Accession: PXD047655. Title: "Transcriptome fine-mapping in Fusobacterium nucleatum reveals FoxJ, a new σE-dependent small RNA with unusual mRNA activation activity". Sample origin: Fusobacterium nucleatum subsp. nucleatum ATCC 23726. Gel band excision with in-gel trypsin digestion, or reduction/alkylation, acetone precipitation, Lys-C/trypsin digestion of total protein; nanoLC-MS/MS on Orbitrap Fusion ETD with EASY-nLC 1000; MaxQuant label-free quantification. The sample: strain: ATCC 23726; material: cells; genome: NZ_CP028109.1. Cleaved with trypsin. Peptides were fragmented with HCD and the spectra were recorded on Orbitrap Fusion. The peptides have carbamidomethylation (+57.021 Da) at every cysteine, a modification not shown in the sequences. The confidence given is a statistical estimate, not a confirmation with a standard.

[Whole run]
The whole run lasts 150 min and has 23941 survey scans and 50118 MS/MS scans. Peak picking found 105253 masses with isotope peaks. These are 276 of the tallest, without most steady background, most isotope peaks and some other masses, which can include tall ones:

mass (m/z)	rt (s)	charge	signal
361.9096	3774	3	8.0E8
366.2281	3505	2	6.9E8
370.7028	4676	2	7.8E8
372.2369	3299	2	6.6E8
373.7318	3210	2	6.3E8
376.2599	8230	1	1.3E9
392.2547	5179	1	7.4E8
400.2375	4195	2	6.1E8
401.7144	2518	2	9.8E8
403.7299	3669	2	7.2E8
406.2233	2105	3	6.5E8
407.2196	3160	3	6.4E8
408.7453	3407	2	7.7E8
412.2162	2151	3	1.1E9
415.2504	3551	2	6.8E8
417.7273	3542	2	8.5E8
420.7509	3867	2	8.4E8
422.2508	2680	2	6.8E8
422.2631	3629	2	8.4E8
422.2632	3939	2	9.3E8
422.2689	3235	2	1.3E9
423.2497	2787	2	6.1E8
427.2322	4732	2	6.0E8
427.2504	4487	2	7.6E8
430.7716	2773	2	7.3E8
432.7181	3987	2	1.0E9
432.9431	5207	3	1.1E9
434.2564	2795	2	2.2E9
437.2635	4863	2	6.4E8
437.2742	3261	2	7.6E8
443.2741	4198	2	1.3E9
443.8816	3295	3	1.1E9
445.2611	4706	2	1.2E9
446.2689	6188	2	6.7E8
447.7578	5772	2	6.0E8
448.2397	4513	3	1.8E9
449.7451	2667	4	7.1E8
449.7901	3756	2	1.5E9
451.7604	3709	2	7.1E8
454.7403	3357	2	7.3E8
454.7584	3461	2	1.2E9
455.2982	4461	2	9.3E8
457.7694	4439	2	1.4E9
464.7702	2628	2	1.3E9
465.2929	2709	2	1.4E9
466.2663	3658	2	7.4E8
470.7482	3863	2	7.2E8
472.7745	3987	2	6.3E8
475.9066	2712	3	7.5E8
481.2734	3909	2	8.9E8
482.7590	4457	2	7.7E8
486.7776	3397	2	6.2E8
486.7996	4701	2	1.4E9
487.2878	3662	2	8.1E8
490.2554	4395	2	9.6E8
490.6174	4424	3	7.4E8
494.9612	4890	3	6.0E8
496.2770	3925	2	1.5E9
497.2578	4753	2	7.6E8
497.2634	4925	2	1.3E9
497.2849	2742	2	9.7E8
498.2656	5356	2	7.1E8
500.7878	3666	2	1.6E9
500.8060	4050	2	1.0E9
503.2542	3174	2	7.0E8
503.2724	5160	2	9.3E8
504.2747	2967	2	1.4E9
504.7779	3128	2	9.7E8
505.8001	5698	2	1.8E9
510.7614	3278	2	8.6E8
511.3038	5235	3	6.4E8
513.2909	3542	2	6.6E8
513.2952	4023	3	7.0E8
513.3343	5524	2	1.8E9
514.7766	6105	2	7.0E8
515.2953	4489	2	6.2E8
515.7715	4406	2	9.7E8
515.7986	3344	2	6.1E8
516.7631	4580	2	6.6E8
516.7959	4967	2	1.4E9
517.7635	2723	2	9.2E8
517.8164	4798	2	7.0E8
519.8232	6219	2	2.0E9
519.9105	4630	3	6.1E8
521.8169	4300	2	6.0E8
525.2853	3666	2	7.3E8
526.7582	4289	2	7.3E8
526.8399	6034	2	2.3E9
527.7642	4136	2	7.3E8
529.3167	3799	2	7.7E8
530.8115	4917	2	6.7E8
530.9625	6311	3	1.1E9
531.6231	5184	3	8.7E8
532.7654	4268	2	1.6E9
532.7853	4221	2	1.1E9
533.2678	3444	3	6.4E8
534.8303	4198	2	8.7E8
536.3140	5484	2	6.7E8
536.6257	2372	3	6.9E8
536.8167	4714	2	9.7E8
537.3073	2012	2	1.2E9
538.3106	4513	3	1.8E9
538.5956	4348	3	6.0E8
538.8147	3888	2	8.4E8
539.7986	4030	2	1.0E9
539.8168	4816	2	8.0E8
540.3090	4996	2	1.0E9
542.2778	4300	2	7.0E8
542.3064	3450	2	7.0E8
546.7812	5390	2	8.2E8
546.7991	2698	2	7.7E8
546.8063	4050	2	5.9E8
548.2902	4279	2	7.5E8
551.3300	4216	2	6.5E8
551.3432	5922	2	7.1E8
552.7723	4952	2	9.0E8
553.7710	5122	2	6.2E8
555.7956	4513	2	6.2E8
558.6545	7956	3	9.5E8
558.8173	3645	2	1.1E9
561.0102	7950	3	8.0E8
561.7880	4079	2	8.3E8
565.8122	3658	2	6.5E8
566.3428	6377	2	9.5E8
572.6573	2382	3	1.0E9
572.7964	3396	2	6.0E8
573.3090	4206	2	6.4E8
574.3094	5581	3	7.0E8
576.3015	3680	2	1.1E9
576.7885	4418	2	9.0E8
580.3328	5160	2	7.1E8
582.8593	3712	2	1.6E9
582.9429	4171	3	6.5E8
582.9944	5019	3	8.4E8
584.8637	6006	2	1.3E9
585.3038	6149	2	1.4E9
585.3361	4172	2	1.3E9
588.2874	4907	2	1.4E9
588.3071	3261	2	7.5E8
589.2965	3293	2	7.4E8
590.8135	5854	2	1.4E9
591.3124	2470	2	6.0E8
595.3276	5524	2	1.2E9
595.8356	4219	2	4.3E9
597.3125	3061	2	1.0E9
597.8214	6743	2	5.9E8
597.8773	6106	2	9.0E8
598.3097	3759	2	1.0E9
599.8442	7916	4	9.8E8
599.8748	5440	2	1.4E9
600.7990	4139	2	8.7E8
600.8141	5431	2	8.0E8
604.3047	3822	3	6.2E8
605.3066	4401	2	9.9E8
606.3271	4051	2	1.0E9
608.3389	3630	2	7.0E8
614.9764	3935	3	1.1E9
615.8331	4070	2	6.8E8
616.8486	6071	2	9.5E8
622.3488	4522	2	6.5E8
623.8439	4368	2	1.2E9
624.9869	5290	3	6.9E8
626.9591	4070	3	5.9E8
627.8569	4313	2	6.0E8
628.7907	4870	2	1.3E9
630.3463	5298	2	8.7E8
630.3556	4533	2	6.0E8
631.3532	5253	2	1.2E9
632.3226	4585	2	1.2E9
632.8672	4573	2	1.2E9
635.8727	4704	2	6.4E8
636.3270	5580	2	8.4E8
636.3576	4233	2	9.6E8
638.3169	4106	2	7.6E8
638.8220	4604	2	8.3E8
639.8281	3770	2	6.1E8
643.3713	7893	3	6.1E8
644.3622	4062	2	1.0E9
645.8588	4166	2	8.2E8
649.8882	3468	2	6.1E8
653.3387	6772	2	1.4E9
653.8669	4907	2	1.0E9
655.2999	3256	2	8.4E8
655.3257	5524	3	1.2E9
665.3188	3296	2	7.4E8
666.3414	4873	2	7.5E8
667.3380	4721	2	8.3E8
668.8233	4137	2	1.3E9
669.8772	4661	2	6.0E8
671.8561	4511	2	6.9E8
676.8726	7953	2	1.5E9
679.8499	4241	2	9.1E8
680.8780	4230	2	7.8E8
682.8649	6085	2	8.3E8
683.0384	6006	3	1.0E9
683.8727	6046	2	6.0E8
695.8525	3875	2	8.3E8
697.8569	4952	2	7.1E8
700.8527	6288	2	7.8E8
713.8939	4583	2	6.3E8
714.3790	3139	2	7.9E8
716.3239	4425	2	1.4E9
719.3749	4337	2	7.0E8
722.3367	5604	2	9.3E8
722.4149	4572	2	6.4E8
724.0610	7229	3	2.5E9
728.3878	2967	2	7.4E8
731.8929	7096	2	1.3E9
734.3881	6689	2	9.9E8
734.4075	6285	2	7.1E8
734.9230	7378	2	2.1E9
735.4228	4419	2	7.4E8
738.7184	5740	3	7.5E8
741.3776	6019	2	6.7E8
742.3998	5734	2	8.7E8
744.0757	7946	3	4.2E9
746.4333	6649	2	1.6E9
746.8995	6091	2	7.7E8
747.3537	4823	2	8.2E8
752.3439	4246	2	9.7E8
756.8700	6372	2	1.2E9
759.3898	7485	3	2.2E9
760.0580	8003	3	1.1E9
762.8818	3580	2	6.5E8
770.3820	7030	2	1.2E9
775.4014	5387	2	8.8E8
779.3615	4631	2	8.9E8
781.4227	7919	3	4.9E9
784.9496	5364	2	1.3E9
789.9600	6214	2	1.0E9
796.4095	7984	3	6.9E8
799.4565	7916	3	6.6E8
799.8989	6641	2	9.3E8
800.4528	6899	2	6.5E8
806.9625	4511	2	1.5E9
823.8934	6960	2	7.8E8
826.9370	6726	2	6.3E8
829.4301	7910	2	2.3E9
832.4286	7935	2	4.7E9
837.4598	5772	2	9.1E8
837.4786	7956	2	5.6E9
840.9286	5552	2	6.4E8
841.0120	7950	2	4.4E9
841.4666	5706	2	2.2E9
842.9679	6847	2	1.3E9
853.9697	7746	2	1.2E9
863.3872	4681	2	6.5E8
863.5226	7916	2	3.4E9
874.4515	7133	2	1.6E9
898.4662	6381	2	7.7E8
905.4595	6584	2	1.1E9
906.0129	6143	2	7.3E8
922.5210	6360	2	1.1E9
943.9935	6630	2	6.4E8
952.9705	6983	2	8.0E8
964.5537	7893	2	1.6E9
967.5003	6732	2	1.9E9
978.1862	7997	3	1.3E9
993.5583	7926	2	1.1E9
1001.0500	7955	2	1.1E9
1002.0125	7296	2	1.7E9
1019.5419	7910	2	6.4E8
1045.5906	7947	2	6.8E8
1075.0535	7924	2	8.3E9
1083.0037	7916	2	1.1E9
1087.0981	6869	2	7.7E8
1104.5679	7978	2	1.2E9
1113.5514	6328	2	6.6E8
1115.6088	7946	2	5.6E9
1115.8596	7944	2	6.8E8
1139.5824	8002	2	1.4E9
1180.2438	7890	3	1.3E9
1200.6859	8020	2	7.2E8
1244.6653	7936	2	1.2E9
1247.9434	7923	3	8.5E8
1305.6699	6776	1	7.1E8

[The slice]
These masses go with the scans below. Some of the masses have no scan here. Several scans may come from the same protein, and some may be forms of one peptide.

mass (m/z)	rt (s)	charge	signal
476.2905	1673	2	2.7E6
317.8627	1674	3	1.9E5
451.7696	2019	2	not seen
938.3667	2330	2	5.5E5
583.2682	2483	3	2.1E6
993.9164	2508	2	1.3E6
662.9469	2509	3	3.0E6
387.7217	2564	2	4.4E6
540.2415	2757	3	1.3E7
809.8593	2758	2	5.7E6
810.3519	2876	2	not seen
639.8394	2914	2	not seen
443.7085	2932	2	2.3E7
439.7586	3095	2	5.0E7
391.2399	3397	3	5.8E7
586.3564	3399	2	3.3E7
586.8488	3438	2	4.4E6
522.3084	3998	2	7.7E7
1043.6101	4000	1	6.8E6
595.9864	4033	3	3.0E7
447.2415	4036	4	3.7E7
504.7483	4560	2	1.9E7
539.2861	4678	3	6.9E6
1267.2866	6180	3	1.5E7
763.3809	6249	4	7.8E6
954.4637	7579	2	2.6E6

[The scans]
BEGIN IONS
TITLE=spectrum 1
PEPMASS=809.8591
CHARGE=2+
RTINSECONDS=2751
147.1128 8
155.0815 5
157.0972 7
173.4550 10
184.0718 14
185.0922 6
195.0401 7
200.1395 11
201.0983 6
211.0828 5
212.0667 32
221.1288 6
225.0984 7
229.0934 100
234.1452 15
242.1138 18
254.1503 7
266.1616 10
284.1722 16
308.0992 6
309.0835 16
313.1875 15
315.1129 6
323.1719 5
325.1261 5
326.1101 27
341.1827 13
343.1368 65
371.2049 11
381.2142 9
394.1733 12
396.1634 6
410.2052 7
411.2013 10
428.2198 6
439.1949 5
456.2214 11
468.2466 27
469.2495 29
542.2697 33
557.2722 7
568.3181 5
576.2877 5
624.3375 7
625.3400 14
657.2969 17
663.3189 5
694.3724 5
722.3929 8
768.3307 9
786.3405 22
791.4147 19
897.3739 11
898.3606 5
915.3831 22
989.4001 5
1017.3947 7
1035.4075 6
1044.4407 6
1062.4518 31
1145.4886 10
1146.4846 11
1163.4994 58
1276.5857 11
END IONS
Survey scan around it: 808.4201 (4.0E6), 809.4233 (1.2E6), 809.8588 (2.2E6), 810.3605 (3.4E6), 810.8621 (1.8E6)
Fragment ions: 147.1128 [y1 +K], 284.1722 [y2 +H], 371.2049 [y3 +S], 542.2697 [y5 +GN], 657.2969 [y6 +D], 786.3405 [y7 +E], 915.3831 [y8 +E], 1062.4518 [y9 +F], 1163.4994 [y10 +T], 1276.5857 [y11 +I], 229.0934 [b2 +NN], 343.1368 [b3 +N], 456.2214 [b4 +I], 557.2722 [b5 +T], 266.1616 [y2-H2O], 768.3307 [y7-H2O], 897.3739 [y8-H2O], 898.3606 [y8-NH3], 1044.4407 [y9-H2O], 1145.4886 [y10-H2O], 211.0828 [b2-H2O], 212.0667 [b2-NH3], 325.1261 [b3-H2O], 326.1101 [b3-NH3], 439.1949 [b4-NH3], 201.0983 [a2], 225.0984 [SH internal], 396.1634 [GNSH internal], 1146.4846 [y10-H2O iso1]
Putative IDs: {"NNNITFEEDGNSHK": "99%"}
Protein: Translation initiation factor IF-2 (infB, Q8R5Z1)

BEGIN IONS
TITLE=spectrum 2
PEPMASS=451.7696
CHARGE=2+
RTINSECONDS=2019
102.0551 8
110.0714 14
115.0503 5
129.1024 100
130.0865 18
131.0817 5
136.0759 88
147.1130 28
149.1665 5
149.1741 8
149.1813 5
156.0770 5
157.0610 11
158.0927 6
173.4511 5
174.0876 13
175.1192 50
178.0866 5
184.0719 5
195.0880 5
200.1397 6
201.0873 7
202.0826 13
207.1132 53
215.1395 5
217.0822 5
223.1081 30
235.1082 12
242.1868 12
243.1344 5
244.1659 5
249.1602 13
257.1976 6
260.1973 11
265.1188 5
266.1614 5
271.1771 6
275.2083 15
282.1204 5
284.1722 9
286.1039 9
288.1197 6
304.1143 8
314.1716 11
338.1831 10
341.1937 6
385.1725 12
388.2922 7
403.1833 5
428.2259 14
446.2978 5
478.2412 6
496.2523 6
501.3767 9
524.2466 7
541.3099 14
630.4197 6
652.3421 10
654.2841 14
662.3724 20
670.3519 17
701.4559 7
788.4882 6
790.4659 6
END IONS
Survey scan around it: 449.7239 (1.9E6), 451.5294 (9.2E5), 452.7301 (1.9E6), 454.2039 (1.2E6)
Fragment ions: 147.1130 [y1 +K], 275.2083 [y2 +K], 388.2922 [y3 +L], 501.3767 [y4 +L], 630.4197 [y5 +E], 701.4559 [y6 +A], 788.4882 [y7 +S], 202.0826 [b2 +NS], 129.1024 [y1-H2O], 130.0865 [y1-NH3], 257.1976 [y2-H2O], 184.0719 [b2-H2O], 174.0876 [a2], 102.0551 [immonium E]
Putative IDs: {"NSAELLKK": "35%", "NSAEIIKK": "30%", "NSAELIKK": "30%"}
Protein: Translation initiation factor IF-2 (infB, Q8R5Z1)
Further peaks fit a co-eluting peptide: AYELSGHK (2+), giving 235.1082 [b2], 284.1722 [y2], 341.1937 [y3], 428.2259 [y4], 541.3099 [y5], 670.3519 [y6]

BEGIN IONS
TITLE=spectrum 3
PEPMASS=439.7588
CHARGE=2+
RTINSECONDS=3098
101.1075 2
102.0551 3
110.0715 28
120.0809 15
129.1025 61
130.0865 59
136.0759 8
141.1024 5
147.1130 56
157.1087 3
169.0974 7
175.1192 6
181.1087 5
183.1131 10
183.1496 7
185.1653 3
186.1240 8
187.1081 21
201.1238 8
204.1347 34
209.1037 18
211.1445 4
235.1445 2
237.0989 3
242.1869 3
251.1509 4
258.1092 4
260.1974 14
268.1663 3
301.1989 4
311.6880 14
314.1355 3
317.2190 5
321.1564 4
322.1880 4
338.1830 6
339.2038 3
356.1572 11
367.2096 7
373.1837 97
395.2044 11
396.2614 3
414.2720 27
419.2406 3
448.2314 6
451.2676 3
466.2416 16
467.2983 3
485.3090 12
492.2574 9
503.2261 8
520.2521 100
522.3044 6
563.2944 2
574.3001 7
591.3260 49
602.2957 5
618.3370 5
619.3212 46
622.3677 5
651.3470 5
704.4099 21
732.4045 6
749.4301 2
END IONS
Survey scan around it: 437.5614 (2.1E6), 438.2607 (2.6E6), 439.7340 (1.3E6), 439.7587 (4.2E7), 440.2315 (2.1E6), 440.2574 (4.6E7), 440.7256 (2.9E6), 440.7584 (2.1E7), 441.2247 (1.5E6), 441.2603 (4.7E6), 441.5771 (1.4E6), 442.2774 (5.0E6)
Fragment ions: 147.1130 [y1 +K], 260.1974 [y2 +L], 373.1837 [b3 +RTD], 520.2521 [b4 +F], 619.3212 [b5 +V], 732.4045 [b6 +L], 129.1025 [y1-H2O], 130.0865 [y1-NH3], 242.1869 [y2-H2O], 356.1572 [b3-NH3], 503.2261 [b4-NH3], 602.2957 [b5-NH3], 492.2574 [a4], 591.3260 [a5], 704.4099 [a6], 101.1075 [immonium K], 120.0809 [immonium F]
Putative IDs: {"RTDFVLK": "90%"}
Protein: a variant or close relative of Translation initiation factor IF-2 (infB, Q8R5Z1)

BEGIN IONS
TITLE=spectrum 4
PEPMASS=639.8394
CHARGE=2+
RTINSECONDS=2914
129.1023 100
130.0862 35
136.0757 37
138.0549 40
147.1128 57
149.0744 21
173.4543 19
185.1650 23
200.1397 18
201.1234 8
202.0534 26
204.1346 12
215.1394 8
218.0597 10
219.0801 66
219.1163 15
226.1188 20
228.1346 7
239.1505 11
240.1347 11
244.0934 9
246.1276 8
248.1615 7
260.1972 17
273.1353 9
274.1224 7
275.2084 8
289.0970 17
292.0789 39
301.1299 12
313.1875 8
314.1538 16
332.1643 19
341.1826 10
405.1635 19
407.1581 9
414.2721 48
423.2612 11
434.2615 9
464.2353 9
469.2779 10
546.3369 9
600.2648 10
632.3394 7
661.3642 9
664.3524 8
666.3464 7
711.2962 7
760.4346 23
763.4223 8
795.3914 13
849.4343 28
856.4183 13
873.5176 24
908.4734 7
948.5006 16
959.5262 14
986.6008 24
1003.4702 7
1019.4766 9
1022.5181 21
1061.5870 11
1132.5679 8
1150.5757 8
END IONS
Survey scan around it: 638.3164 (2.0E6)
Fragment ions: 147.1128 [y1 +K], 260.1972 [y2 +I], 423.2612 [y3 +Y], 666.3464 [y5 +NE], 795.3914 [y6 +E], 908.4734 [y7 +I], 1022.5181 [y8 +N], 1150.5757 [y9 +Q], 856.4183 [b7], 1019.4766 [b8 +Y], 1132.5679 [b9 +I], 129.1023 [y1-H2O], 130.0862 [y1-NH3], 239.1505 [b2-H2O], 240.1347 [b2-NH3], 407.1581 [NEY internal], 136.0757 [immonium Y]
Putative IDs: {"KQNIENEYIK": "99%"}
Protein: Fic family protein (HMPREF0397_1493, D5RE58)
Further peaks fit a co-eluting peptide: MCLIVDRDKK (2+), giving 275.2084 [y2], 292.0789 [b2], 405.1635 [b3], 546.3369 [y4], 661.3642 [y5], 760.4346 [y6], 873.5176 [y7], 986.6008 [y8], 1003.4702 [b8]

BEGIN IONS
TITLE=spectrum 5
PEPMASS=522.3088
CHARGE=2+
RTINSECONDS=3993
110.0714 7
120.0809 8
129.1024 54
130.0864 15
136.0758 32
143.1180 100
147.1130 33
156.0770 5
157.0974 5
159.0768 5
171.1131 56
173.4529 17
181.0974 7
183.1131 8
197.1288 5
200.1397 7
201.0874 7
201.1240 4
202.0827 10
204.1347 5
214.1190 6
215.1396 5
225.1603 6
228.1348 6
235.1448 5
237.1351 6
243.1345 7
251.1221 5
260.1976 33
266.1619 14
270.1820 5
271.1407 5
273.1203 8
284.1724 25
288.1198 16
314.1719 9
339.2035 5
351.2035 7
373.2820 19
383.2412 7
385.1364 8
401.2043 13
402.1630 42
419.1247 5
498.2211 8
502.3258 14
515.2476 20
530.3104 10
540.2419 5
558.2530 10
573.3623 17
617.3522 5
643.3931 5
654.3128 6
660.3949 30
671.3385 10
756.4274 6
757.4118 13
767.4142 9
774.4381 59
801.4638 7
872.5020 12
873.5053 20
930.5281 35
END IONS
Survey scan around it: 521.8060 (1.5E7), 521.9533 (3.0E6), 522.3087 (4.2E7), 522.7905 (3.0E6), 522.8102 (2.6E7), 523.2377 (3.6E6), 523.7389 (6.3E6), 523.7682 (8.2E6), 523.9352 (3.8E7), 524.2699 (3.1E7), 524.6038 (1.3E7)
Fragment ions: 147.1130 [y1 +K], 260.1976 [y2 +I], 373.2820 [y3 +I], 502.3258 [y4 +E], 573.3623 [y5 +A], 660.3949 [y6 +S], 774.4381 [y7 +N], 873.5053 [y8 +V], 930.5281 [y9 +G], 171.1131 [b2 +LG], 270.1820 [b3 +V], 671.3385 [b7], 129.1024 [y1-H2O], 130.0864 [y1-NH3], 756.4274 [y7-H2O], 757.4118 [y7-NH3], 654.3128 [b7-NH3], 143.1180 [a2], 157.0974 [GV internal], 159.0768 [SA internal], 201.0874 [AE internal], 202.0827 [NS internal], 214.1190 [VN internal], 215.1396 [EI-CO internal], 243.1345 [EI internal], 271.1407 [GVN internal], 273.1203 [NSA internal], 288.1198 [SAE internal], 314.1719 [AEI internal], 401.2043 [SAEI internal], 402.1630 [NSAE internal]
Putative IDs: {"LGVNSAEIIK": "99%"}
Protein: Translation initiation factor IF-2 (infB, Q8R5Z1)
Further peaks fit a co-eluting peptide: GIAGTIFVHK (2+), giving 284.1724 [y2], 383.2412 [y3], 530.3104 [y4], 643.3931 [y5], 801.4638 [y7], 872.5020 [y8]

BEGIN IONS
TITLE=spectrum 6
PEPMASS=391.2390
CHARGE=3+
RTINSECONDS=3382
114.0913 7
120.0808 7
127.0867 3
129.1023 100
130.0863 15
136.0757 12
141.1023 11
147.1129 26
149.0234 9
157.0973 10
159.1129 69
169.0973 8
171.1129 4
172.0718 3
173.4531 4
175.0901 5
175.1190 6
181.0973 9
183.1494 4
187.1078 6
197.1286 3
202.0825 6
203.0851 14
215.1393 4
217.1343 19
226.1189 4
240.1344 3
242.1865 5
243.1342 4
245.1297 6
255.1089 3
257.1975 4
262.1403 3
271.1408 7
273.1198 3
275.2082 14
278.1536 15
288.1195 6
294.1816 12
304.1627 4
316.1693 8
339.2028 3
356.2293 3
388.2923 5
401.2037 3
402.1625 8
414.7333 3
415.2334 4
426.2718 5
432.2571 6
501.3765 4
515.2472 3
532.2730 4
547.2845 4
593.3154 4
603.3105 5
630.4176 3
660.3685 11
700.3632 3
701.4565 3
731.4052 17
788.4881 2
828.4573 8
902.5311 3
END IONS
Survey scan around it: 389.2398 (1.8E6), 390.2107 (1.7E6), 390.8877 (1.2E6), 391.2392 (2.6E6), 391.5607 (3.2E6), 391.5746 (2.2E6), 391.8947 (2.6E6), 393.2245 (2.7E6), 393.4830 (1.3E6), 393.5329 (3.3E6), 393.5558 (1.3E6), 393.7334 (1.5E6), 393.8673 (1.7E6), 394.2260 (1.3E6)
Against scan 5, this peptide measures about 128.09 Da heavier. Shared peaks include scan 5's b2 and y1. Shifted by that mass: that scan's y2 to 388.2923 (y3 here), y3 to 501.3765 (y4 here), y4 to 630.4176 (y5 here), y5 to 701.4565 (y6 here), y6 to 788.4881 (y7 here).
Fragment ions: 147.1129 [y1 +K], 275.2082 [y2 +K], 388.2923 [y3 +I], 501.3765 [y4 +I], 630.4176 [y5 +E], 701.4565 [y6 +A], 788.4881 [y7 +S], 902.5311 [y8 +N], 171.1129 [b2 +LG], 129.1023 [y1-H2O], 130.0863 [y1-NH3], 257.1975 [y2-H2O], 242.1865 [a3]
Putative IDs: {"LGVNSAEIIKK": "90%"}
Protein: Translation initiation factor IF-2 (infB, Q8R5Z1)
Further peaks fit a co-eluting peptide: GVSVPALDREK (3+), giving 157.0973 [b2], 432.2571 [y3], 547.2845 [y4], 660.3685 [y5], 731.4052 [y6], 828.4573 [y7]

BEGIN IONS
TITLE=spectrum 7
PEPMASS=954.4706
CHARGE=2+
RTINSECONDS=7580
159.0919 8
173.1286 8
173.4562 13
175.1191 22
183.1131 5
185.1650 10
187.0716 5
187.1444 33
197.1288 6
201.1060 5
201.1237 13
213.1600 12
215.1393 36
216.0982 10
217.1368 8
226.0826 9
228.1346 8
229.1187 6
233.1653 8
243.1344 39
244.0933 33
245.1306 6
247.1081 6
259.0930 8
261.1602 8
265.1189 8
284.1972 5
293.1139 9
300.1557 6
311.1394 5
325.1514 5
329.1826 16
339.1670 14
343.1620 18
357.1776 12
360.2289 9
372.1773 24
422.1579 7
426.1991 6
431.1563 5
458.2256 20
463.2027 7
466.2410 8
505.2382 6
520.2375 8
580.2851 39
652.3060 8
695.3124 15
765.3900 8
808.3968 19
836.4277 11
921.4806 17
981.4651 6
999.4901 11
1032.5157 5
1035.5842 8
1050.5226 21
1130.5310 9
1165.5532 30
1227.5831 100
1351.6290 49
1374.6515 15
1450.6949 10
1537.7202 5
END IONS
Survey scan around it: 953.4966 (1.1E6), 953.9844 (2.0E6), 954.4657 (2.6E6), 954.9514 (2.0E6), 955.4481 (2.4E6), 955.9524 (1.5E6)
Fragment ions: 175.1191 [y1 +R], 466.2410 [y4 +GFS], 580.2851 [y5 +N], 695.3124 [y6 +D], 808.3968 [y7 +I], 921.4806 [y8 +I], 1050.5226 [y9 +E], 1165.5532 [y10 +D], 1351.6290 [y11 +W], 1450.6949 [y12 +V], 215.1393 [b2 +TI], 329.1826 [b3 +N], 458.2256 [b4 +E], 1032.5157 [y9-H2O], 197.1288 [b2-H2O], 187.1444 [a2], 325.1514 [NEV-H2O internal], 339.1670 [INE-H2O internal], 343.1620 [NEV internal], 357.1776 [INE internal], 431.1563 [WDE internal], 159.0919 [immonium W]
Putative IDs: {"TINEVWDEIIDNGFSR": "90%"}
Protein: HlyC/CorC family transporter (HMPREF0397_0525, D5RBE0)

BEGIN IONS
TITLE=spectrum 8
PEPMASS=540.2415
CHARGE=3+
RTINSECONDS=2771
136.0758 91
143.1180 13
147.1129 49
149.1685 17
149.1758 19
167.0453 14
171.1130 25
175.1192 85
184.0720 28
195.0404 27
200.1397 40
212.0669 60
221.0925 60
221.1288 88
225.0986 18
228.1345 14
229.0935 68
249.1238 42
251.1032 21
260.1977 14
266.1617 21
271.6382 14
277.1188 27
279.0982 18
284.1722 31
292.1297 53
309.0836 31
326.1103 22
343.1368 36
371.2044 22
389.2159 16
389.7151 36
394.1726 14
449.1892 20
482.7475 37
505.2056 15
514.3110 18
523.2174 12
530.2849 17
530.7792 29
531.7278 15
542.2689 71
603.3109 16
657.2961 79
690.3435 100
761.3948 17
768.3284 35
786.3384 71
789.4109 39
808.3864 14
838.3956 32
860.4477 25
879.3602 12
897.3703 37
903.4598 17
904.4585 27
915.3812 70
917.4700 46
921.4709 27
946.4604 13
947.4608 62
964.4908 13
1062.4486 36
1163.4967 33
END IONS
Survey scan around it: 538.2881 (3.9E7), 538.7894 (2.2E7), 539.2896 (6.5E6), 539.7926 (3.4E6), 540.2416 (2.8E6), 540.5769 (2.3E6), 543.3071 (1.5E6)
The same neutral mass as scan 1, in a different charge state and at about the same time. The peaks in common include scan 1's y2, y3, y5, y6, y7, y8, y9 and y10.
Fragment ions: 147.1129 [y1 +K], 284.1722 [y2 +H], 371.2044 [y3 +S], 542.2689 [y5 +GN], 271.6382 [y5(2+)], 657.2961 [y6 +D], 786.3384 [y7 +E], 915.3812 [y8 +E], 1062.4486 [y9 +F], 531.7278 [y9(2+)], 1163.4967 [y10 +T], 229.0935 [b2 +NN], 343.1368 [b3 +N], 266.1617 [y2-H2O], 768.3284 [y7-H2O], 897.3703 [y8-H2O], 449.1892 [y8-H2O(2+)], 523.2174 [y9-NH3(2+)], 212.0669 [b2-NH3], 326.1103 [b3-NH3]
Putative IDs: {"NNNITFEEDGNSHK": "99%"}
Protein: Translation initiation factor IF-2 (infB, Q8R5Z1)

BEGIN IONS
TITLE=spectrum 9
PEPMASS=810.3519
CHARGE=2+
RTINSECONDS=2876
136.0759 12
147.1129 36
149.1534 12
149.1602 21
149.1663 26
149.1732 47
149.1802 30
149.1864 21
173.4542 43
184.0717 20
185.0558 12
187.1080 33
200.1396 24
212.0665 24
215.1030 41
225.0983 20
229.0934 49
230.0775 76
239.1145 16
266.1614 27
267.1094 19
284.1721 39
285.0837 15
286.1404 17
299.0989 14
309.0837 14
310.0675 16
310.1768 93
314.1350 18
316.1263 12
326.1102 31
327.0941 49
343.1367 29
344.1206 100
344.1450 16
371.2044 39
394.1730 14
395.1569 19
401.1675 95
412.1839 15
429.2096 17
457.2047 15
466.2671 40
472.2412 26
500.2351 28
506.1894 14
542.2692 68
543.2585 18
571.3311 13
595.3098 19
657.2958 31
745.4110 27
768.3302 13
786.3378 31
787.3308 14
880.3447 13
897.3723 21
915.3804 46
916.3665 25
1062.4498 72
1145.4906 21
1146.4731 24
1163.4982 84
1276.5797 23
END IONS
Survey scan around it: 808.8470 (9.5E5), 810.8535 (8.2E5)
Against scan 1, this peptide measures about 0.99 Da heavier. The peaks in common include that scan's y3, y5, y6, y7, y8, y9, y10 and y11. Moved by the same mass: scan 1's b3 to 344.1206, b4 to 457.2047.
Fragment ions: 147.1129 [y1 +K], 284.1721 [y2 +H], 371.2044 [y3 +S], 542.2692 [y5 +GN], 657.2958 [y6 +D], 786.3378 [y7 +E], 915.3804 [y8 +E], 1062.4498 [y9 +F], 1163.4982 [y10 +T], 1276.5797 [y11 +I], 229.0934 [b2 +NN], 344.1206 [b3 +N(deam)], 457.2047 [b4 +I], 266.1614 [y2-H2O], 768.3302 [y7-H2O], 897.3723 [y8-H2O], 1145.4906 [y10-H2O], 1146.4731 [y10-NH3], 212.0665 [b2-NH3], 326.1102 [b3-H2O], 327.0941 [b3-NH3], 316.1263 [a3], 429.2096 [a4], 225.0983 [SH internal], 230.0775 [NN(deam) internal]
Putative IDs: {"NNN(deam)ITFEEDGNSHK": "60%", "N(deam)NNITFEEDGNSHK": "20%", "NN(deam)NITFEEDGNSHK": "20%"}
Protein: Translation initiation factor IF-2 (infB, Q8R5Z1)

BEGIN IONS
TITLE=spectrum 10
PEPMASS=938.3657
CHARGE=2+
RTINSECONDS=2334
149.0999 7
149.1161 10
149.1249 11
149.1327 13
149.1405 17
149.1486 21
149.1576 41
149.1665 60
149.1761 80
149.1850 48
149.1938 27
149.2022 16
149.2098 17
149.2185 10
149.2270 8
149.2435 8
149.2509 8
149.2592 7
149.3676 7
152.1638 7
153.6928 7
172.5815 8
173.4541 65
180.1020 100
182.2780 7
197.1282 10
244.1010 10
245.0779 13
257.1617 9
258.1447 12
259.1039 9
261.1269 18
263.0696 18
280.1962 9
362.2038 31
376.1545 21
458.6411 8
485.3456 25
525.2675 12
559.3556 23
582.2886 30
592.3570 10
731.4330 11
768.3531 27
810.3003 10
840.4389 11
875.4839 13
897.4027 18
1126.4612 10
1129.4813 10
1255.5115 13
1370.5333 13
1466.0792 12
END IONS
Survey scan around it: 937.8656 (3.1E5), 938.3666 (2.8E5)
Fragment ions: 362.2038 [y3 +SQK], 525.2675 [y4 +Y], 582.2886 [y5 +G], 768.3531 [y7 +GE], 897.4027 [y8 +E], 1126.4612 [y10 +ND], 1255.5115 [y11 +E], 1370.5333 [y12 +D], 261.1269 [b2 +IM(ox)], 376.1545 [b3 +D], 257.1617 [y2-H2O], 258.1447 [y2-NH3], 197.1282 [b2-CH4SO]
Putative IDs: {"IM(ox)DEDENDEGEGYSQK isolated at M+1": "99%"}
Protein: Translation initiation factor IF-2 (infB, Q8R5Z1)

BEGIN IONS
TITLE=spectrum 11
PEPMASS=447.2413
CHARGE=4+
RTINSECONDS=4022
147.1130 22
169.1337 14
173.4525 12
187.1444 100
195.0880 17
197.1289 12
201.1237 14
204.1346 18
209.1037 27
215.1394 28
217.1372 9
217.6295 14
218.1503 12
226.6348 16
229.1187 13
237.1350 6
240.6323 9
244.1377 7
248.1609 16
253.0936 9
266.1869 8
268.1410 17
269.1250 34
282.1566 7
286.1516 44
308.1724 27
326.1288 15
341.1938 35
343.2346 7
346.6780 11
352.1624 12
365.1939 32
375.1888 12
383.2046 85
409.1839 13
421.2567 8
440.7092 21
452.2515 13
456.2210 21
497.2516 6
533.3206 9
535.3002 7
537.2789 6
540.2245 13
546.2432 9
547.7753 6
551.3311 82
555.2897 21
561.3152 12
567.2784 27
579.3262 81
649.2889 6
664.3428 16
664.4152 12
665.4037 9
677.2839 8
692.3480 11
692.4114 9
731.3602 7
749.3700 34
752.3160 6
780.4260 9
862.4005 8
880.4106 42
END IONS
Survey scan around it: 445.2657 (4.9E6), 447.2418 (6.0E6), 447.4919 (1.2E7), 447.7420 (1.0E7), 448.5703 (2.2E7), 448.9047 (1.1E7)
Fragment ions: 147.1130 [y1 +K], 204.1346 [y2 +G], 341.1938 [y3 +H], 456.2210 [y4 +D], 555.2897 [y5 +V], 692.3480 [y6 +H], 346.6780 [y6(2+)], 749.3700 [y7 +G], 375.1888 [y7(2+)], 880.4106 [y8 +M], 440.7092 [y8(2+)], 497.2516 [y9(2+) +I], 547.7753 [y10(2+) +T], 286.1516 [b2 +ER], 383.2046 [b3 +P], 240.6323 [b4(2+) +P], 579.3262 [b5 +V], 692.4114 [b6 +I], 537.2789 [y5-H2O], 731.3602 [y7-H2O], 862.4005 [y8-H2O], 268.1410 [b2-H2O], 269.1250 [b2-NH3], 365.1939 [b3-H2O], 561.3152 [b5-H2O], 551.3311 [a5], 664.4152 [a6], 169.1337 [PV-CO internal], 187.1444 [IT-CO internal], 195.0880 [GH internal], 197.1289 [PV internal], 215.1394 [IT internal], 237.1350 [HV internal], 253.0936 [DH internal], 326.1288 [MGH internal], 352.1624 [HVD internal], 409.1839 [GHVD internal]
Putative IDs: {"ERPPVITIMGHVDHGK": "99%"}
Protein: Translation initiation factor IF-2 (infB, Q8R5Z1)

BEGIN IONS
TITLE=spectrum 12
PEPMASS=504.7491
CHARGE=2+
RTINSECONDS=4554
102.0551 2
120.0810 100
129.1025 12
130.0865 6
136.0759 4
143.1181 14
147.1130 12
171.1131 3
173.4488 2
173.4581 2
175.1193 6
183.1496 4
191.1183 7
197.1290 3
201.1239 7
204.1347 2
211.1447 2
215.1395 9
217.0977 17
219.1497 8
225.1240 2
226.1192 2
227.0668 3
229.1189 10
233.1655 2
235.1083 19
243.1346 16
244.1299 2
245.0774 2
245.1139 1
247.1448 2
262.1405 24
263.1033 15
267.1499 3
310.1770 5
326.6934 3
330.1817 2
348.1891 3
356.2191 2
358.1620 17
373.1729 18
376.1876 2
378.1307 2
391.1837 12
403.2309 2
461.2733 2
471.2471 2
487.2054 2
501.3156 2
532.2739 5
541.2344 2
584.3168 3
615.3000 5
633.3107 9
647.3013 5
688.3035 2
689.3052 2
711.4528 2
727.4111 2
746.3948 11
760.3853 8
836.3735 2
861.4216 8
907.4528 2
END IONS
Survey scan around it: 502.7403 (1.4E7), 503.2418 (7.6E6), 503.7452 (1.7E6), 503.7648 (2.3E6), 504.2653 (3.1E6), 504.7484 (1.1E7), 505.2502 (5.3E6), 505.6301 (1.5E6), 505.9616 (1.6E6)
Fragment ions: 147.1130 [y1 +K], 262.1405 [y2 +D], 391.1837 [y3 +E], 633.3107 [y5 +EI], 746.3948 [y6 +L], 861.4216 [y7 +D], 263.1033 [b2 +FD], 376.1876 [b3 +L], 129.1025 [y1-H2O], 130.0865 [y1-NH3], 244.1299 [y2-H2O], 245.1139 [y2-NH3], 373.1729 [y3-H2O], 615.3000 [y5-H2O], 235.1083 [a2], 348.1891 [a3], 201.1239 [DL-CO internal], 215.1395 [LE-CO internal], 225.1240 [LE-H2O internal], 227.0668 [ED-H2O internal], 229.1189 [DL internal], 243.1346 [LE internal], 245.0774 [ED internal], 356.2191 [LEI internal], 358.1620 [DLE internal], 471.2471 [DLEI internal], 487.2054 [EIED internal], 102.0551 [immonium E], 120.0810 [immonium F]
Putative IDs: {"FDLEIEDK": "99%"}
Protein: Translation initiation factor IF-2 (infB, Q8R5Z1)

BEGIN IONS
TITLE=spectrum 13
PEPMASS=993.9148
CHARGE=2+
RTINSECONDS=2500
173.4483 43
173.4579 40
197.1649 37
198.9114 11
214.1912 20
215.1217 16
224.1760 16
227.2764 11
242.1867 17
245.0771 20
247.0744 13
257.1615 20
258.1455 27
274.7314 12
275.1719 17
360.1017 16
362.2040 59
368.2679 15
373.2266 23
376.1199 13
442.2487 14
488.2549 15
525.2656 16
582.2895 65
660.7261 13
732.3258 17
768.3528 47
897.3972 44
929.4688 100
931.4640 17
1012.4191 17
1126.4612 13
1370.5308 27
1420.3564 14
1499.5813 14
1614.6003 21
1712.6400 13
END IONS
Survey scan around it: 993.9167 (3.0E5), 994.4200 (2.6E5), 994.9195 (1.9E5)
Fragment ions: 275.1719 [y2 +QK], 362.2040 [y3 +S], 525.2656 [y4 +Y], 582.2895 [y5 +G], 768.3528 [y7 +GE], 897.3972 [y8 +E], 1012.4191 [y9 +D], 1126.4612 [y10 +N], 1370.5308 [y12 +DE], 1499.5813 [y13 +E], 1614.6003 [y14 +D], 242.1867 [b2 +KI], 373.2266 [b3 +M], 488.2549 [b4 +D], 732.3258 [b6 +ED], 257.1615 [y2-H2O], 258.1455 [y2-NH3], 224.1760 [b2-H2O], 214.1912 [a2], 245.0771 [DE internal], 247.0744 [MD internal], 360.1017 [DED internal], 376.1199 [MDE internal]
Putative IDs: {"KIMDEDENDEGEGYSQK": "99%"}
Protein: Translation initiation factor IF-2 (infB, Q8R5Z1)

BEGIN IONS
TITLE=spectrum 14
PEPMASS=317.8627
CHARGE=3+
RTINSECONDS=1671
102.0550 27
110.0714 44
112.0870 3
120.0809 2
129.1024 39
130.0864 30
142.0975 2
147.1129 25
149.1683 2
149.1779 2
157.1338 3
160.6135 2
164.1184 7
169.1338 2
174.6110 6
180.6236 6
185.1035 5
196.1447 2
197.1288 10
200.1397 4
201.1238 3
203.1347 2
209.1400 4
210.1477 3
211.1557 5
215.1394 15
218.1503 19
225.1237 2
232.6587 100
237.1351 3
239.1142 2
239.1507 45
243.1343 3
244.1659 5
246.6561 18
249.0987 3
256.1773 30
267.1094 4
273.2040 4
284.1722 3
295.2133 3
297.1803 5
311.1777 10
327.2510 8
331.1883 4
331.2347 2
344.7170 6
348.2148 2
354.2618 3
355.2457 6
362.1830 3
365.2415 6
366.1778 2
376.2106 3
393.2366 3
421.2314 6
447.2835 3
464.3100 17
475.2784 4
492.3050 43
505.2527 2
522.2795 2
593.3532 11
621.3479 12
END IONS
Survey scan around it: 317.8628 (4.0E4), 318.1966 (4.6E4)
Fragment ions: 147.1129 [y1 +K], 218.1503 [y2 +A], 331.2347 [y3 +L], 256.1773 [b2 +VR], 355.2457 [b3 +V], 492.3050 [b4 +H], 246.6561 [b4(2+)], 621.3479 [b5 +E], 311.1777 [b5(2+)], 129.1024 [y1-H2O], 130.0864 [y1-NH3], 200.1397 [y2-H2O], 201.1238 [y2-NH3], 239.1507 [b2-NH3], 120.0809 [b2-NH3(2+)], 475.2784 [b4-NH3], 327.2510 [a3], 464.3100 [a4], 593.3532 [a5], 209.1400 [VH-CO internal], 215.1394 [EL-CO internal], 225.1237 [EL-H2O internal], 237.1351 [VH internal], 239.1142 [HE-CO internal], 243.1343 [EL internal], 249.0987 [HE-H2O internal], 267.1094 [HE internal], 366.1778 [VHE internal], 393.2366 [RVH internal], 522.2795 [RVHE internal], 102.0550 [immonium E], 110.0714 [immonium H], 112.0870 [immonium R-NH3]
Putative IDs: {"VRVHELAK": "99%"}
Protein: Translation initiation factor IF-2 (infB, Q8R5Z1)

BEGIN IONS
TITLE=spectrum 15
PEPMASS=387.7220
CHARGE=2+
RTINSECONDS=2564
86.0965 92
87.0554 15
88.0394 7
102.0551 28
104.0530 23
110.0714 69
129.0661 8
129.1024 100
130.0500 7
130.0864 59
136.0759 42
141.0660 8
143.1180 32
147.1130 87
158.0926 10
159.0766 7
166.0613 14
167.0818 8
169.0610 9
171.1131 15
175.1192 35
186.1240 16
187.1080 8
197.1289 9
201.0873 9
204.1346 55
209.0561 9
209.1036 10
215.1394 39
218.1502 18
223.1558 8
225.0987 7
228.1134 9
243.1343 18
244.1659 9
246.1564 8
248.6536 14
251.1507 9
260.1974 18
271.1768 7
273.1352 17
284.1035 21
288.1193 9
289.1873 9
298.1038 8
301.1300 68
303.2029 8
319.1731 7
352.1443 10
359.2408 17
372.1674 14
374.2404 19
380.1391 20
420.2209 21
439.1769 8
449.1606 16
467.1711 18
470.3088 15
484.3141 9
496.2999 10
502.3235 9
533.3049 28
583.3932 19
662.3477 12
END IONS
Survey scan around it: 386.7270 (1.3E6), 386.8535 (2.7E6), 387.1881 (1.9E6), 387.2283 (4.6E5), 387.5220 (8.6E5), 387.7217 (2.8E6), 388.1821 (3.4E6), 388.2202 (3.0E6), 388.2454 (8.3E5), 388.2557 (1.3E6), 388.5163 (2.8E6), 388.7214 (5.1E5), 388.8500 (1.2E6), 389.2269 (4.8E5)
Fragment ions: 147.1130 [y1 +K], 260.1974 [y2 +L], 502.3235 [y4 +EL], 129.1024 [y1-H2O], 130.0864 [y1-NH3], 484.3141 [y4-H2O], 87.0554 [a1], 288.1193 [SAE internal], 86.0965 [immonium L/I], 102.0551 [immonium E]
Putative IDs: {"NSAELLK": "20%", "NSAEIIK": "20%", "NSAELIK": "20%"}
Protein: Translation initiation factor IF-2 (infB, Q8R5Z1), if the peptide is right

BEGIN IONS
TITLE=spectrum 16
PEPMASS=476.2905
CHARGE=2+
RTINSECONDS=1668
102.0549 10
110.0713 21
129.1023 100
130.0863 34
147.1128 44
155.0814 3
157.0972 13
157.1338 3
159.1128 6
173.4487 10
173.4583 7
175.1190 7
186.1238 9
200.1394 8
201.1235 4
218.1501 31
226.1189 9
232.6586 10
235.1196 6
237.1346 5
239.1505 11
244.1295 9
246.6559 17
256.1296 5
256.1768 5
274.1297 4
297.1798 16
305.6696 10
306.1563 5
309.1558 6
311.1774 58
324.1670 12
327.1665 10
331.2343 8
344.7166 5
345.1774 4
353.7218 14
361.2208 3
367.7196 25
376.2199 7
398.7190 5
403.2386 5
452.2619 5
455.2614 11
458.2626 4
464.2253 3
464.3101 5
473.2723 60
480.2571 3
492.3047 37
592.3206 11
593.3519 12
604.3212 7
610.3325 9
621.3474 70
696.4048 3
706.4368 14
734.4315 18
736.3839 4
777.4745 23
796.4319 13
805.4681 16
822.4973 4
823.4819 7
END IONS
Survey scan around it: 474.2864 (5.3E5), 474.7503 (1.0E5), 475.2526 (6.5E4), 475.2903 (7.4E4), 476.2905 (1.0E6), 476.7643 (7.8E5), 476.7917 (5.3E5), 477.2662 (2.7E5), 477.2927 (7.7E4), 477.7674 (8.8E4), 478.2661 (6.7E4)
Same neutral mass as scan 14, in a different charge state and at about the same time. Shared peaks include that scan's b2, b4, b4(2+), b5, b5(2+), y1, y2 and y3.
Fragment ions: 147.1128 [y1 +K], 218.1501 [y2 +A], 331.2343 [y3 +L], 696.4048 [y6 +VHE], 256.1768 [b2 +VR], 492.3047 [b4 +VH], 246.6559 [b4(2+)], 621.3474 [b5 +E], 311.1774 [b5(2+)], 734.4315 [b6 +L], 367.7196 [b6(2+)], 805.4681 [b7 +A], 403.2386 [b7(2+)], 129.1023 [y1-H2O], 130.0863 [y1-NH3], 200.1394 [y2-H2O], 201.1235 [y2-NH3], 239.1505 [b2-NH3], 604.3212 [b5-NH3], 464.3101 [a4], 593.3519 [a5], 706.4368 [a6], 777.4745 [a7], 237.1346 [VH internal], 102.0549 [immonium E], 110.0713 [immonium H]
Putative IDs: {"VRVHELAK": "99%"}
Protein: Translation initiation factor IF-2 (infB, Q8R5Z1)
Further peaks fit a co-eluting peptide: GVSVHPGTAK (2+), giving 157.0972 [b2], 244.1295 [b3], 376.2199 [y4], 473.2723 [y5], 480.2571 [b5], 610.3325 [y6], 796.4319 [y8]

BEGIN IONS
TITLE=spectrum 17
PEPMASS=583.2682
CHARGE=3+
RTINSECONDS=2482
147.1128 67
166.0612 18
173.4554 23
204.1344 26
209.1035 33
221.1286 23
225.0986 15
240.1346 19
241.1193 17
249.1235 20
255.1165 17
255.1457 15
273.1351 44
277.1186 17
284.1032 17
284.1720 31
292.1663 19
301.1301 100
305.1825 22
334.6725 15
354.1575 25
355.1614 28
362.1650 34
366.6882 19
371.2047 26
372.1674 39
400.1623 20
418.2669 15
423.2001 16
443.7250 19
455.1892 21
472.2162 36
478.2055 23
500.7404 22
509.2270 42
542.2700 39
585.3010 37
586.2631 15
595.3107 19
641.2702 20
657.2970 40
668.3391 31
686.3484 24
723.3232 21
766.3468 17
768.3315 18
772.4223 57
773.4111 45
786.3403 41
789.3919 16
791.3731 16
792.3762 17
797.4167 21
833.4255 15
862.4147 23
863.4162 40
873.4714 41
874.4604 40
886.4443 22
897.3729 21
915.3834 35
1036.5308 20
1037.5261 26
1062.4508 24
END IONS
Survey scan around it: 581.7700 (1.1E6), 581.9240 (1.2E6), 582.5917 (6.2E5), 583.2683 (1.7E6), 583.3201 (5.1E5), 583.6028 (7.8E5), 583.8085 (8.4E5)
Fragment ions: 147.1128 [y1 +K], 284.1720 [y2 +H], 371.2047 [y3 +S], 542.2700 [y5 +GN], 657.2970 [y6 +D], 786.3403 [y7 +E], 915.3834 [y8 +E], 1062.4508 [y9 +F], 472.2162 [b4], 585.3010 [b5 +I], 686.3484 [b6 +T], 833.4255 [b7 +F], 768.3315 [y7-H2O], 897.3729 [y8-H2O], 455.1892 [b4-NH3], 668.3391 [b6-H2O], 334.6725 [b6-H2O(2+)]
Putative IDs: {"KN(deam)NNITFEEDGNSHK": "45%", "KNNN(deam)ITFEEDGNSHK": "35%", "KNN(deam)NITFEEDGNSHK": "20%"}
Protein: Translation initiation factor IF-2 (infB, Q8R5Z1)

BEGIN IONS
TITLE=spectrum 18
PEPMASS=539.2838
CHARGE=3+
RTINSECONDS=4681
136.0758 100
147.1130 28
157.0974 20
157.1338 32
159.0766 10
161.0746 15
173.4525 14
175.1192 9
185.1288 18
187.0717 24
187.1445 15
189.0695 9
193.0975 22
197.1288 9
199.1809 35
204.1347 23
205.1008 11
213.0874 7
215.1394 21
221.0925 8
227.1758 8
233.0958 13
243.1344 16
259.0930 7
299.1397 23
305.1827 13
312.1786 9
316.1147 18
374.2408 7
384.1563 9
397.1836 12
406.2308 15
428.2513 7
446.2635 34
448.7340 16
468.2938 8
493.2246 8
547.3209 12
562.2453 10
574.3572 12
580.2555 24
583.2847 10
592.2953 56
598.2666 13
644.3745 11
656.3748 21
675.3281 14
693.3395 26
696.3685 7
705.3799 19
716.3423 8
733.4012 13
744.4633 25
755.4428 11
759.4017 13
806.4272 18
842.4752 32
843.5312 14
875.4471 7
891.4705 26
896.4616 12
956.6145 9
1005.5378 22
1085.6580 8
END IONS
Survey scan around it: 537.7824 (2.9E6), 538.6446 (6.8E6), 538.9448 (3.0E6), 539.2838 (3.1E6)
Fragment ions: 147.1130 [y1 +K], 305.1827 [y3 +SA], 406.2308 [y4 +T], 592.2953 [y6 +GE], 705.3799 [y7 +L], 806.4272 [y8 +T], 598.2666 [b5], 493.2246 [b4-H2O], 580.2555 [b5-H2O], 693.3395 [b6-H2O], 233.0958 [a2]
Putative IDs: {"EMIHSIVTLGETSAK": "99%"}
Protein: HlyC/CorC family transporter (HMPREF0397_0525, D5RBE0)
Further peaks fit a co-eluting peptide: VGEEIEIVGIKPTTK (3+), giving 157.0974 [b2], 446.2635 [y4], 574.3572 [y5], 744.4633 [y7], 843.5312 [y8], 956.6145 [y9], 1085.6580 [y10]

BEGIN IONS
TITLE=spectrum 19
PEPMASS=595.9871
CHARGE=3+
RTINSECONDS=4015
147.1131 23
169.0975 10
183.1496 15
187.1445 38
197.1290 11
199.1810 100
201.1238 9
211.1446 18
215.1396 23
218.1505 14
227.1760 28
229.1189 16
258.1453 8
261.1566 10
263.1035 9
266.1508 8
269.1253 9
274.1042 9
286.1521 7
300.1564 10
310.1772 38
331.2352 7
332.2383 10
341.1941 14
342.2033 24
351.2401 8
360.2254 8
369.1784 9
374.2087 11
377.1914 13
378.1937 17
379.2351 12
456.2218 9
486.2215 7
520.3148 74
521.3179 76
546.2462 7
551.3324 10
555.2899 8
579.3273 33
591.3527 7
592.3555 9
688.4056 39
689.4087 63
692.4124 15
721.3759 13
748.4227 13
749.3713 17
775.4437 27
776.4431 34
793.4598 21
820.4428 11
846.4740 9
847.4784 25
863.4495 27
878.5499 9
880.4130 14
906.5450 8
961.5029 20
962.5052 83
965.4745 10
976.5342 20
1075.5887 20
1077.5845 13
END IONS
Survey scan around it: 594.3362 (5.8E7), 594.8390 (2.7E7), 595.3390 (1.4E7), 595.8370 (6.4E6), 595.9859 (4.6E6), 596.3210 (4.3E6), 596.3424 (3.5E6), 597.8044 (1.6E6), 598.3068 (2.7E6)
Same neutral mass as scan 11, at another charge and at about the same time. Shared peaks include that scan's b5, b6, y1, y3, y4, y5, y7 and y8.
Fragment ions: 147.1131 [y1 +K], 341.1941 [y3 +HG], 456.2218 [y4 +D], 555.2899 [y5 +V], 749.3713 [y7 +GH], 880.4130 [y8 +M], 286.1521 [b2 +ER], 579.3273 [b5 +PPV], 692.4124 [b6 +I], 793.4598 [b7 +T], 906.5450 [b8 +I], 820.4428 [y15-NH3(2+)], 269.1253 [b2-NH3], 775.4437 [b7-H2O], 1077.5845 [b10-NH3], 551.3324 [a5], 878.5499 [a8]
Putative IDs: {"ERPPVITIMGHVDHGK": "99%"}
Protein: Translation initiation factor IF-2 (infB, Q8R5Z1)

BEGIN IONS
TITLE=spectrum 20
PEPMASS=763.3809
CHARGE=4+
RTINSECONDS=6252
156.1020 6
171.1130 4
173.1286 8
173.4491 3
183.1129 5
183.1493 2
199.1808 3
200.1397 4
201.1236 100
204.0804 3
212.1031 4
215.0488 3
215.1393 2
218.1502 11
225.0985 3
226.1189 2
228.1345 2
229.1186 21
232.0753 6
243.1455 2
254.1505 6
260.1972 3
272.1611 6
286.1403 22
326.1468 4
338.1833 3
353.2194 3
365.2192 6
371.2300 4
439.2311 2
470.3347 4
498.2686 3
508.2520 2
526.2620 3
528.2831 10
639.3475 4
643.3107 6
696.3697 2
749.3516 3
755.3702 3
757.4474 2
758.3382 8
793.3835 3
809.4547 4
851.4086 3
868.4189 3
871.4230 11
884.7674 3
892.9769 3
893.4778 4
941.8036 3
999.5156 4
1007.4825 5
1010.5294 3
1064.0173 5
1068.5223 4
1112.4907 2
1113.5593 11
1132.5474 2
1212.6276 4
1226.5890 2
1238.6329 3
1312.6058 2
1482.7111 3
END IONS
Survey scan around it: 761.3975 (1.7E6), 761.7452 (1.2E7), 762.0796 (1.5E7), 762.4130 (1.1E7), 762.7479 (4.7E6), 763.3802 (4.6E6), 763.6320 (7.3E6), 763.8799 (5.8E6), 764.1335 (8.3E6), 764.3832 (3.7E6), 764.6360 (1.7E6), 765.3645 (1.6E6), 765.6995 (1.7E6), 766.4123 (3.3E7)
Fragment ions: 218.1502 [y2 +AK], 365.2192 [y3 +F], 183.1129 [y3(2+)], 528.2831 [y4 +Y], 643.3107 [y5 +D], 758.3382 [y6 +D], 871.4230 [y7 +I], 999.5156 [y8 +K], 1113.5593 [y9 +N], 1212.6276 [y10 +V], 1007.4825 [y17(2+)], 1064.0173 [y18(2+) +L], 1132.5474 [y19(2+) +H], 755.3702 [y19(3+)], 1226.5890 [y21(2+) +TS], 884.7674 [y23(3+) +TV], 229.1186 [b2 +DI], 286.1403 [b3 +G], 1238.6329 [b12], 200.1397 [y2-H2O], 201.1236 [a2], 171.1130 [IG internal], 215.1393 [IT internal], 225.0985 [SH internal], 228.1345 [NL internal], 243.1455 [NK internal], 254.1505 [GIT-H2O internal], 272.1611 [GIT internal], 326.1468 [TSH internal], 338.1833 [SHL internal], 371.2300 [GITV internal], 439.2311 [TSHL internal]
Putative IDs: {"DIGITVTSHLSNLDEDQVNKIDDYFAK": "99%"}
Protein: Translation initiation factor IF-2 (infB, Q8R5Z1)

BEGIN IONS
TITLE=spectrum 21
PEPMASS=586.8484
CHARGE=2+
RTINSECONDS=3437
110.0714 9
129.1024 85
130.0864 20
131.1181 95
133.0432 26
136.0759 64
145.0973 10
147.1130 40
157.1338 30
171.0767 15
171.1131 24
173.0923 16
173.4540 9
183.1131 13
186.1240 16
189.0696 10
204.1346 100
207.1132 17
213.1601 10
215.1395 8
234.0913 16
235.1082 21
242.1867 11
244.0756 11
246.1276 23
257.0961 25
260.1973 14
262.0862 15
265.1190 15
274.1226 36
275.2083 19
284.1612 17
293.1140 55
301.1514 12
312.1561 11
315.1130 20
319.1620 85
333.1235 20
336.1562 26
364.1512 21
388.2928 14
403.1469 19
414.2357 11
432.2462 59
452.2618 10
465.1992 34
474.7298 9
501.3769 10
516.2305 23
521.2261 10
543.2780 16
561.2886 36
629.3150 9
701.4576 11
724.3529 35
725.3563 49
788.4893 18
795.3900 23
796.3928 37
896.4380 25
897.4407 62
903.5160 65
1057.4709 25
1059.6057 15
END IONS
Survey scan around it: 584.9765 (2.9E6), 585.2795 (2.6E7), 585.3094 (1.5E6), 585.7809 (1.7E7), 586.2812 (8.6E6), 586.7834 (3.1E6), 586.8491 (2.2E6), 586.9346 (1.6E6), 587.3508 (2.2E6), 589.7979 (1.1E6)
Compared with scan 6, this peptide measures about 0.99 Da heavier. Recurring here: scan 6's b2, y1, y2, y3, y4, y6 and y7. Shifted by that mass: that scan's y8 to 903.5160.
Fragment ions: 147.1130 [y1 +K], 275.2083 [y2 +K], 388.2928 [y3 +I], 501.3769 [y4 +I], 701.4576 [y6 +AE], 788.4893 [y7 +S], 903.5160 [y8 +N(deam)], 452.2618 [y8(2+)], 1059.6057 [y10 +GV], 171.1131 [b2 +LG], 543.2780 [b6], 129.1024 [y1-H2O], 130.0864 [y1-NH3], 242.1867 [a3]
Putative IDs: {"LGVN(deam)SAEIIKK": "99%"}
Protein: Translation initiation factor IF-2 (infB, Q8R5Z1)

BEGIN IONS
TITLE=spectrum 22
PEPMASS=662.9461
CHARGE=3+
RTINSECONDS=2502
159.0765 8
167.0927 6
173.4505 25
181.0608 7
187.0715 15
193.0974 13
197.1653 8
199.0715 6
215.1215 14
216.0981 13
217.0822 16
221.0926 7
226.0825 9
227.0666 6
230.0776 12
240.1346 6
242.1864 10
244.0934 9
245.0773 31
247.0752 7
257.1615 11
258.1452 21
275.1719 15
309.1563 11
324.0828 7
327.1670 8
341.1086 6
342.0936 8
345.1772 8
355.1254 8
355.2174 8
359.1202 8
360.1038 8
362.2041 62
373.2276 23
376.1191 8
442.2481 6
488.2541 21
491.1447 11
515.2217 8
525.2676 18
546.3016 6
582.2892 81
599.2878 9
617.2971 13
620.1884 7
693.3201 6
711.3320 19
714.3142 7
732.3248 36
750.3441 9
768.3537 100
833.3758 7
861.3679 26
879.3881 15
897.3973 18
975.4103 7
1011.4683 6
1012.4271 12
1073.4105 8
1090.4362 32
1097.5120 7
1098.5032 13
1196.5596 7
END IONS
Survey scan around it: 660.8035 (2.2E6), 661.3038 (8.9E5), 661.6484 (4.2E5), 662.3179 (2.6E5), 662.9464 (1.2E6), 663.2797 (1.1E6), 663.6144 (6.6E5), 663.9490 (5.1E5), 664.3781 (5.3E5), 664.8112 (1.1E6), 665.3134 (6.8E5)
Same neutral mass as scan 13, at another charge and at about the same time. Shared peaks include scan 13's b6, y2, y3, y4, y5, y7, y8 and y9.
Fragment ions: 275.1719 [y2 +QK], 362.2041 [y3 +S], 525.2676 [y4 +Y], 582.2892 [y5 +G], 711.3320 [y6 +E], 768.3537 [y7 +G], 897.3973 [y8 +E], 1012.4271 [y9 +D], 242.1864 [b2 +KI], 373.2276 [b3 +M], 488.2541 [b4 +D], 617.2971 [b5 +E], 309.1563 [b5(2+)], 732.3248 [b6 +D], 861.3679 [b7 +E], 975.4103 [b8 +N], 1090.4362 [b9 +D], 257.1615 [y2-H2O], 258.1452 [y2-NH3], 345.1772 [y3-NH3], 693.3201 [y6-H2O], 750.3441 [y7-H2O], 879.3881 [y8-H2O], 355.2174 [b3-H2O], 599.2878 [b5-H2O], 714.3142 [b6-H2O], 1073.4105 [b9-NH3], 833.3758 [a7], 159.0765 [EG-CO internal], 187.0715 [EG internal], 193.0974 [GY-CO internal], 216.0981 [SQ internal], 217.0822 [DE-CO internal], 221.0926 [GY internal], 226.0825 [EN-H2O internal], 227.0666 [DE-H2O internal], 230.0776 [ND internal], 244.0934 [EN internal], 245.0773 [DE internal], 247.0752 [MD internal], 341.1086 [DEN-H2O internal], 342.0936 [DED-H2O internal], 359.1202 [DEN internal], 360.1038 [DED internal], 376.1191 [MDE internal], 491.1447 [MDED internal]
Putative IDs: {"KIMDEDENDEGEGYSQK": "99%"}
Protein: Translation initiation factor IF-2 (infB, Q8R5Z1)

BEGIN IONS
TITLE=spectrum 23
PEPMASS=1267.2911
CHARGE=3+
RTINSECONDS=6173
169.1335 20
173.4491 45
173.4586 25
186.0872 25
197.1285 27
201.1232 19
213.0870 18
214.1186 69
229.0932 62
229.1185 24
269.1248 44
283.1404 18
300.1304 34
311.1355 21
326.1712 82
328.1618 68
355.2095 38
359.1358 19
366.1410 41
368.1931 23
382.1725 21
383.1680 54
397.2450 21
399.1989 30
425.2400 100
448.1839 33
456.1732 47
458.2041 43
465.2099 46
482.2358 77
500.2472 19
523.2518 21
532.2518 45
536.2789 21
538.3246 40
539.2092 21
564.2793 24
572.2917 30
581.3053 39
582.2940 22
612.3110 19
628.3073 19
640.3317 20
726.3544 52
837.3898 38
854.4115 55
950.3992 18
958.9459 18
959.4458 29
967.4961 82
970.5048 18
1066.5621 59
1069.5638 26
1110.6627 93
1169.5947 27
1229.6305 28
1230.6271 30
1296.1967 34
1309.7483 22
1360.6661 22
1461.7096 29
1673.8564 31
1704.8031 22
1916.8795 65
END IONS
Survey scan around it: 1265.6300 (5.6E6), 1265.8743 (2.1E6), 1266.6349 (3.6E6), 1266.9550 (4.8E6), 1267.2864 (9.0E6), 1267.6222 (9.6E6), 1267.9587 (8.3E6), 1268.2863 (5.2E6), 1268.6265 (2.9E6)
Fragment ions: 355.2095 [y3 +HAK], 612.3110 [y5 +EQ], 726.3544 [y6 +N], 854.4115 [y7 +Q], 967.4961 [y8 +I], 1066.5621 [y9 +V], 1229.6305 [y10 +Y], 1360.6661 [y11 +M], 1461.7096 [y12 +T], 1704.8031 [y15 +AGD], 1916.8795 [y17 +PD], 958.9459 [y17(2+)], 214.1186 [b2 +VN], 328.1618 [b3 +N], 399.1989 [b4 +A], 500.2472 [b5 +T], 201.1232 [y2-NH3], 837.3898 [y7-NH3], 311.1355 [b3-NH3], 382.1725 [b4-NH3], 482.2358 [b5-H2O], 581.3053 [b6-H2O], 582.2940 [b6-NH3], 300.1304 [NNA internal], 326.1712 [PVE internal], 425.2400 [PVEV internal], 456.1732 [PDAGD internal], 538.3246 [PVEVI internal], 959.4458 [y17(2+) iso1], 1230.6271 [y10 iso1]
Putative IDs: {"VNNATVSQPVEVIGFNNVPDAGDTMYVIQNEQHAK isolated at M+1": "90%"}
Protein: Translation initiation factor IF-2 (infB, Q8R5Z1)

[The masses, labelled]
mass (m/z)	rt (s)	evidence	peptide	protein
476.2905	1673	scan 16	VRVHELAK	infB
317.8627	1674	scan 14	VRVHELAK	infB
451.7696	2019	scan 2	NSAELLKK (I or L uncertain)	infB
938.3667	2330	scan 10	IM(ox)DEDENDEGEGYSQK isolated at M+1	infB
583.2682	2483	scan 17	KN(deam)NNITFEEDGNSHK (site uncertain)	infB
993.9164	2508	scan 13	KIMDEDENDEGEGYSQK	infB
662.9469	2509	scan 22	KIMDEDENDEGEGYSQK	infB
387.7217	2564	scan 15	NSAELLK (only a guess)	infB, if the peptide is right
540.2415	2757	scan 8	NNNITFEEDGNSHK	infB
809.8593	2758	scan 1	NNNITFEEDGNSHK	infB
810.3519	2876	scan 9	NNN(deam)ITFEEDGNSHK (site uncertain)	infB
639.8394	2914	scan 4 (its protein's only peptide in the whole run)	KQNIENEYIK	Fic family protein (D5RE58) (rests on one peptide)
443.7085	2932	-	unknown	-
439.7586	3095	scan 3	RTDFVLK	a variant or close relative of infB
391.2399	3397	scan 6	LGVNSAEIIKK	infB
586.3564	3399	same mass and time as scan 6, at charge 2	LGVNSAEIIKK	infB
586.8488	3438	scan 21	LGVN(deam)SAEIIKK	infB
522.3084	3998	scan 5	LGVNSAEIIK	infB
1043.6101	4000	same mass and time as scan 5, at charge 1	LGVNSAEIIK	infB
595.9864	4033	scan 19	ERPPVITIMGHVDHGK	infB
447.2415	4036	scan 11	ERPPVITIMGHVDHGK	infB
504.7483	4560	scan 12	FDLEIEDK	infB
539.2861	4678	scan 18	EMIHSIVTLGETSAK	HlyC/CorC family transporter (D5RBE0)
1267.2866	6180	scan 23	VNNATVSQPVEVIGFNNVPDAGDTMYVIQNEQHAK isolated at M+1	infB
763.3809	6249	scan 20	DIGITVTSHLSNLDEDQVNKIDDYFAK	infB
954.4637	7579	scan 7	TINEVWDEIIDNGFSR	HlyC/CorC family transporter (D5RBE0)

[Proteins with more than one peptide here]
- Scans 1, 2, 3, 5, 6, 8, 9, 10, 11, 12, 13, 14, 16, 17, 19, 20, 21, 22 and 23: 13 peptides of Translation initiation factor IF-2 (infB, Q8R5Z1) or of its close relatives. Scan 15 may belong here too.
- Scans 7 and 18: 2 peptides of HlyC/CorC family transporter (HMPREF0397_0525, D5RBE0). These scans cover residues 182-196 and 213-228 of its 416 residues.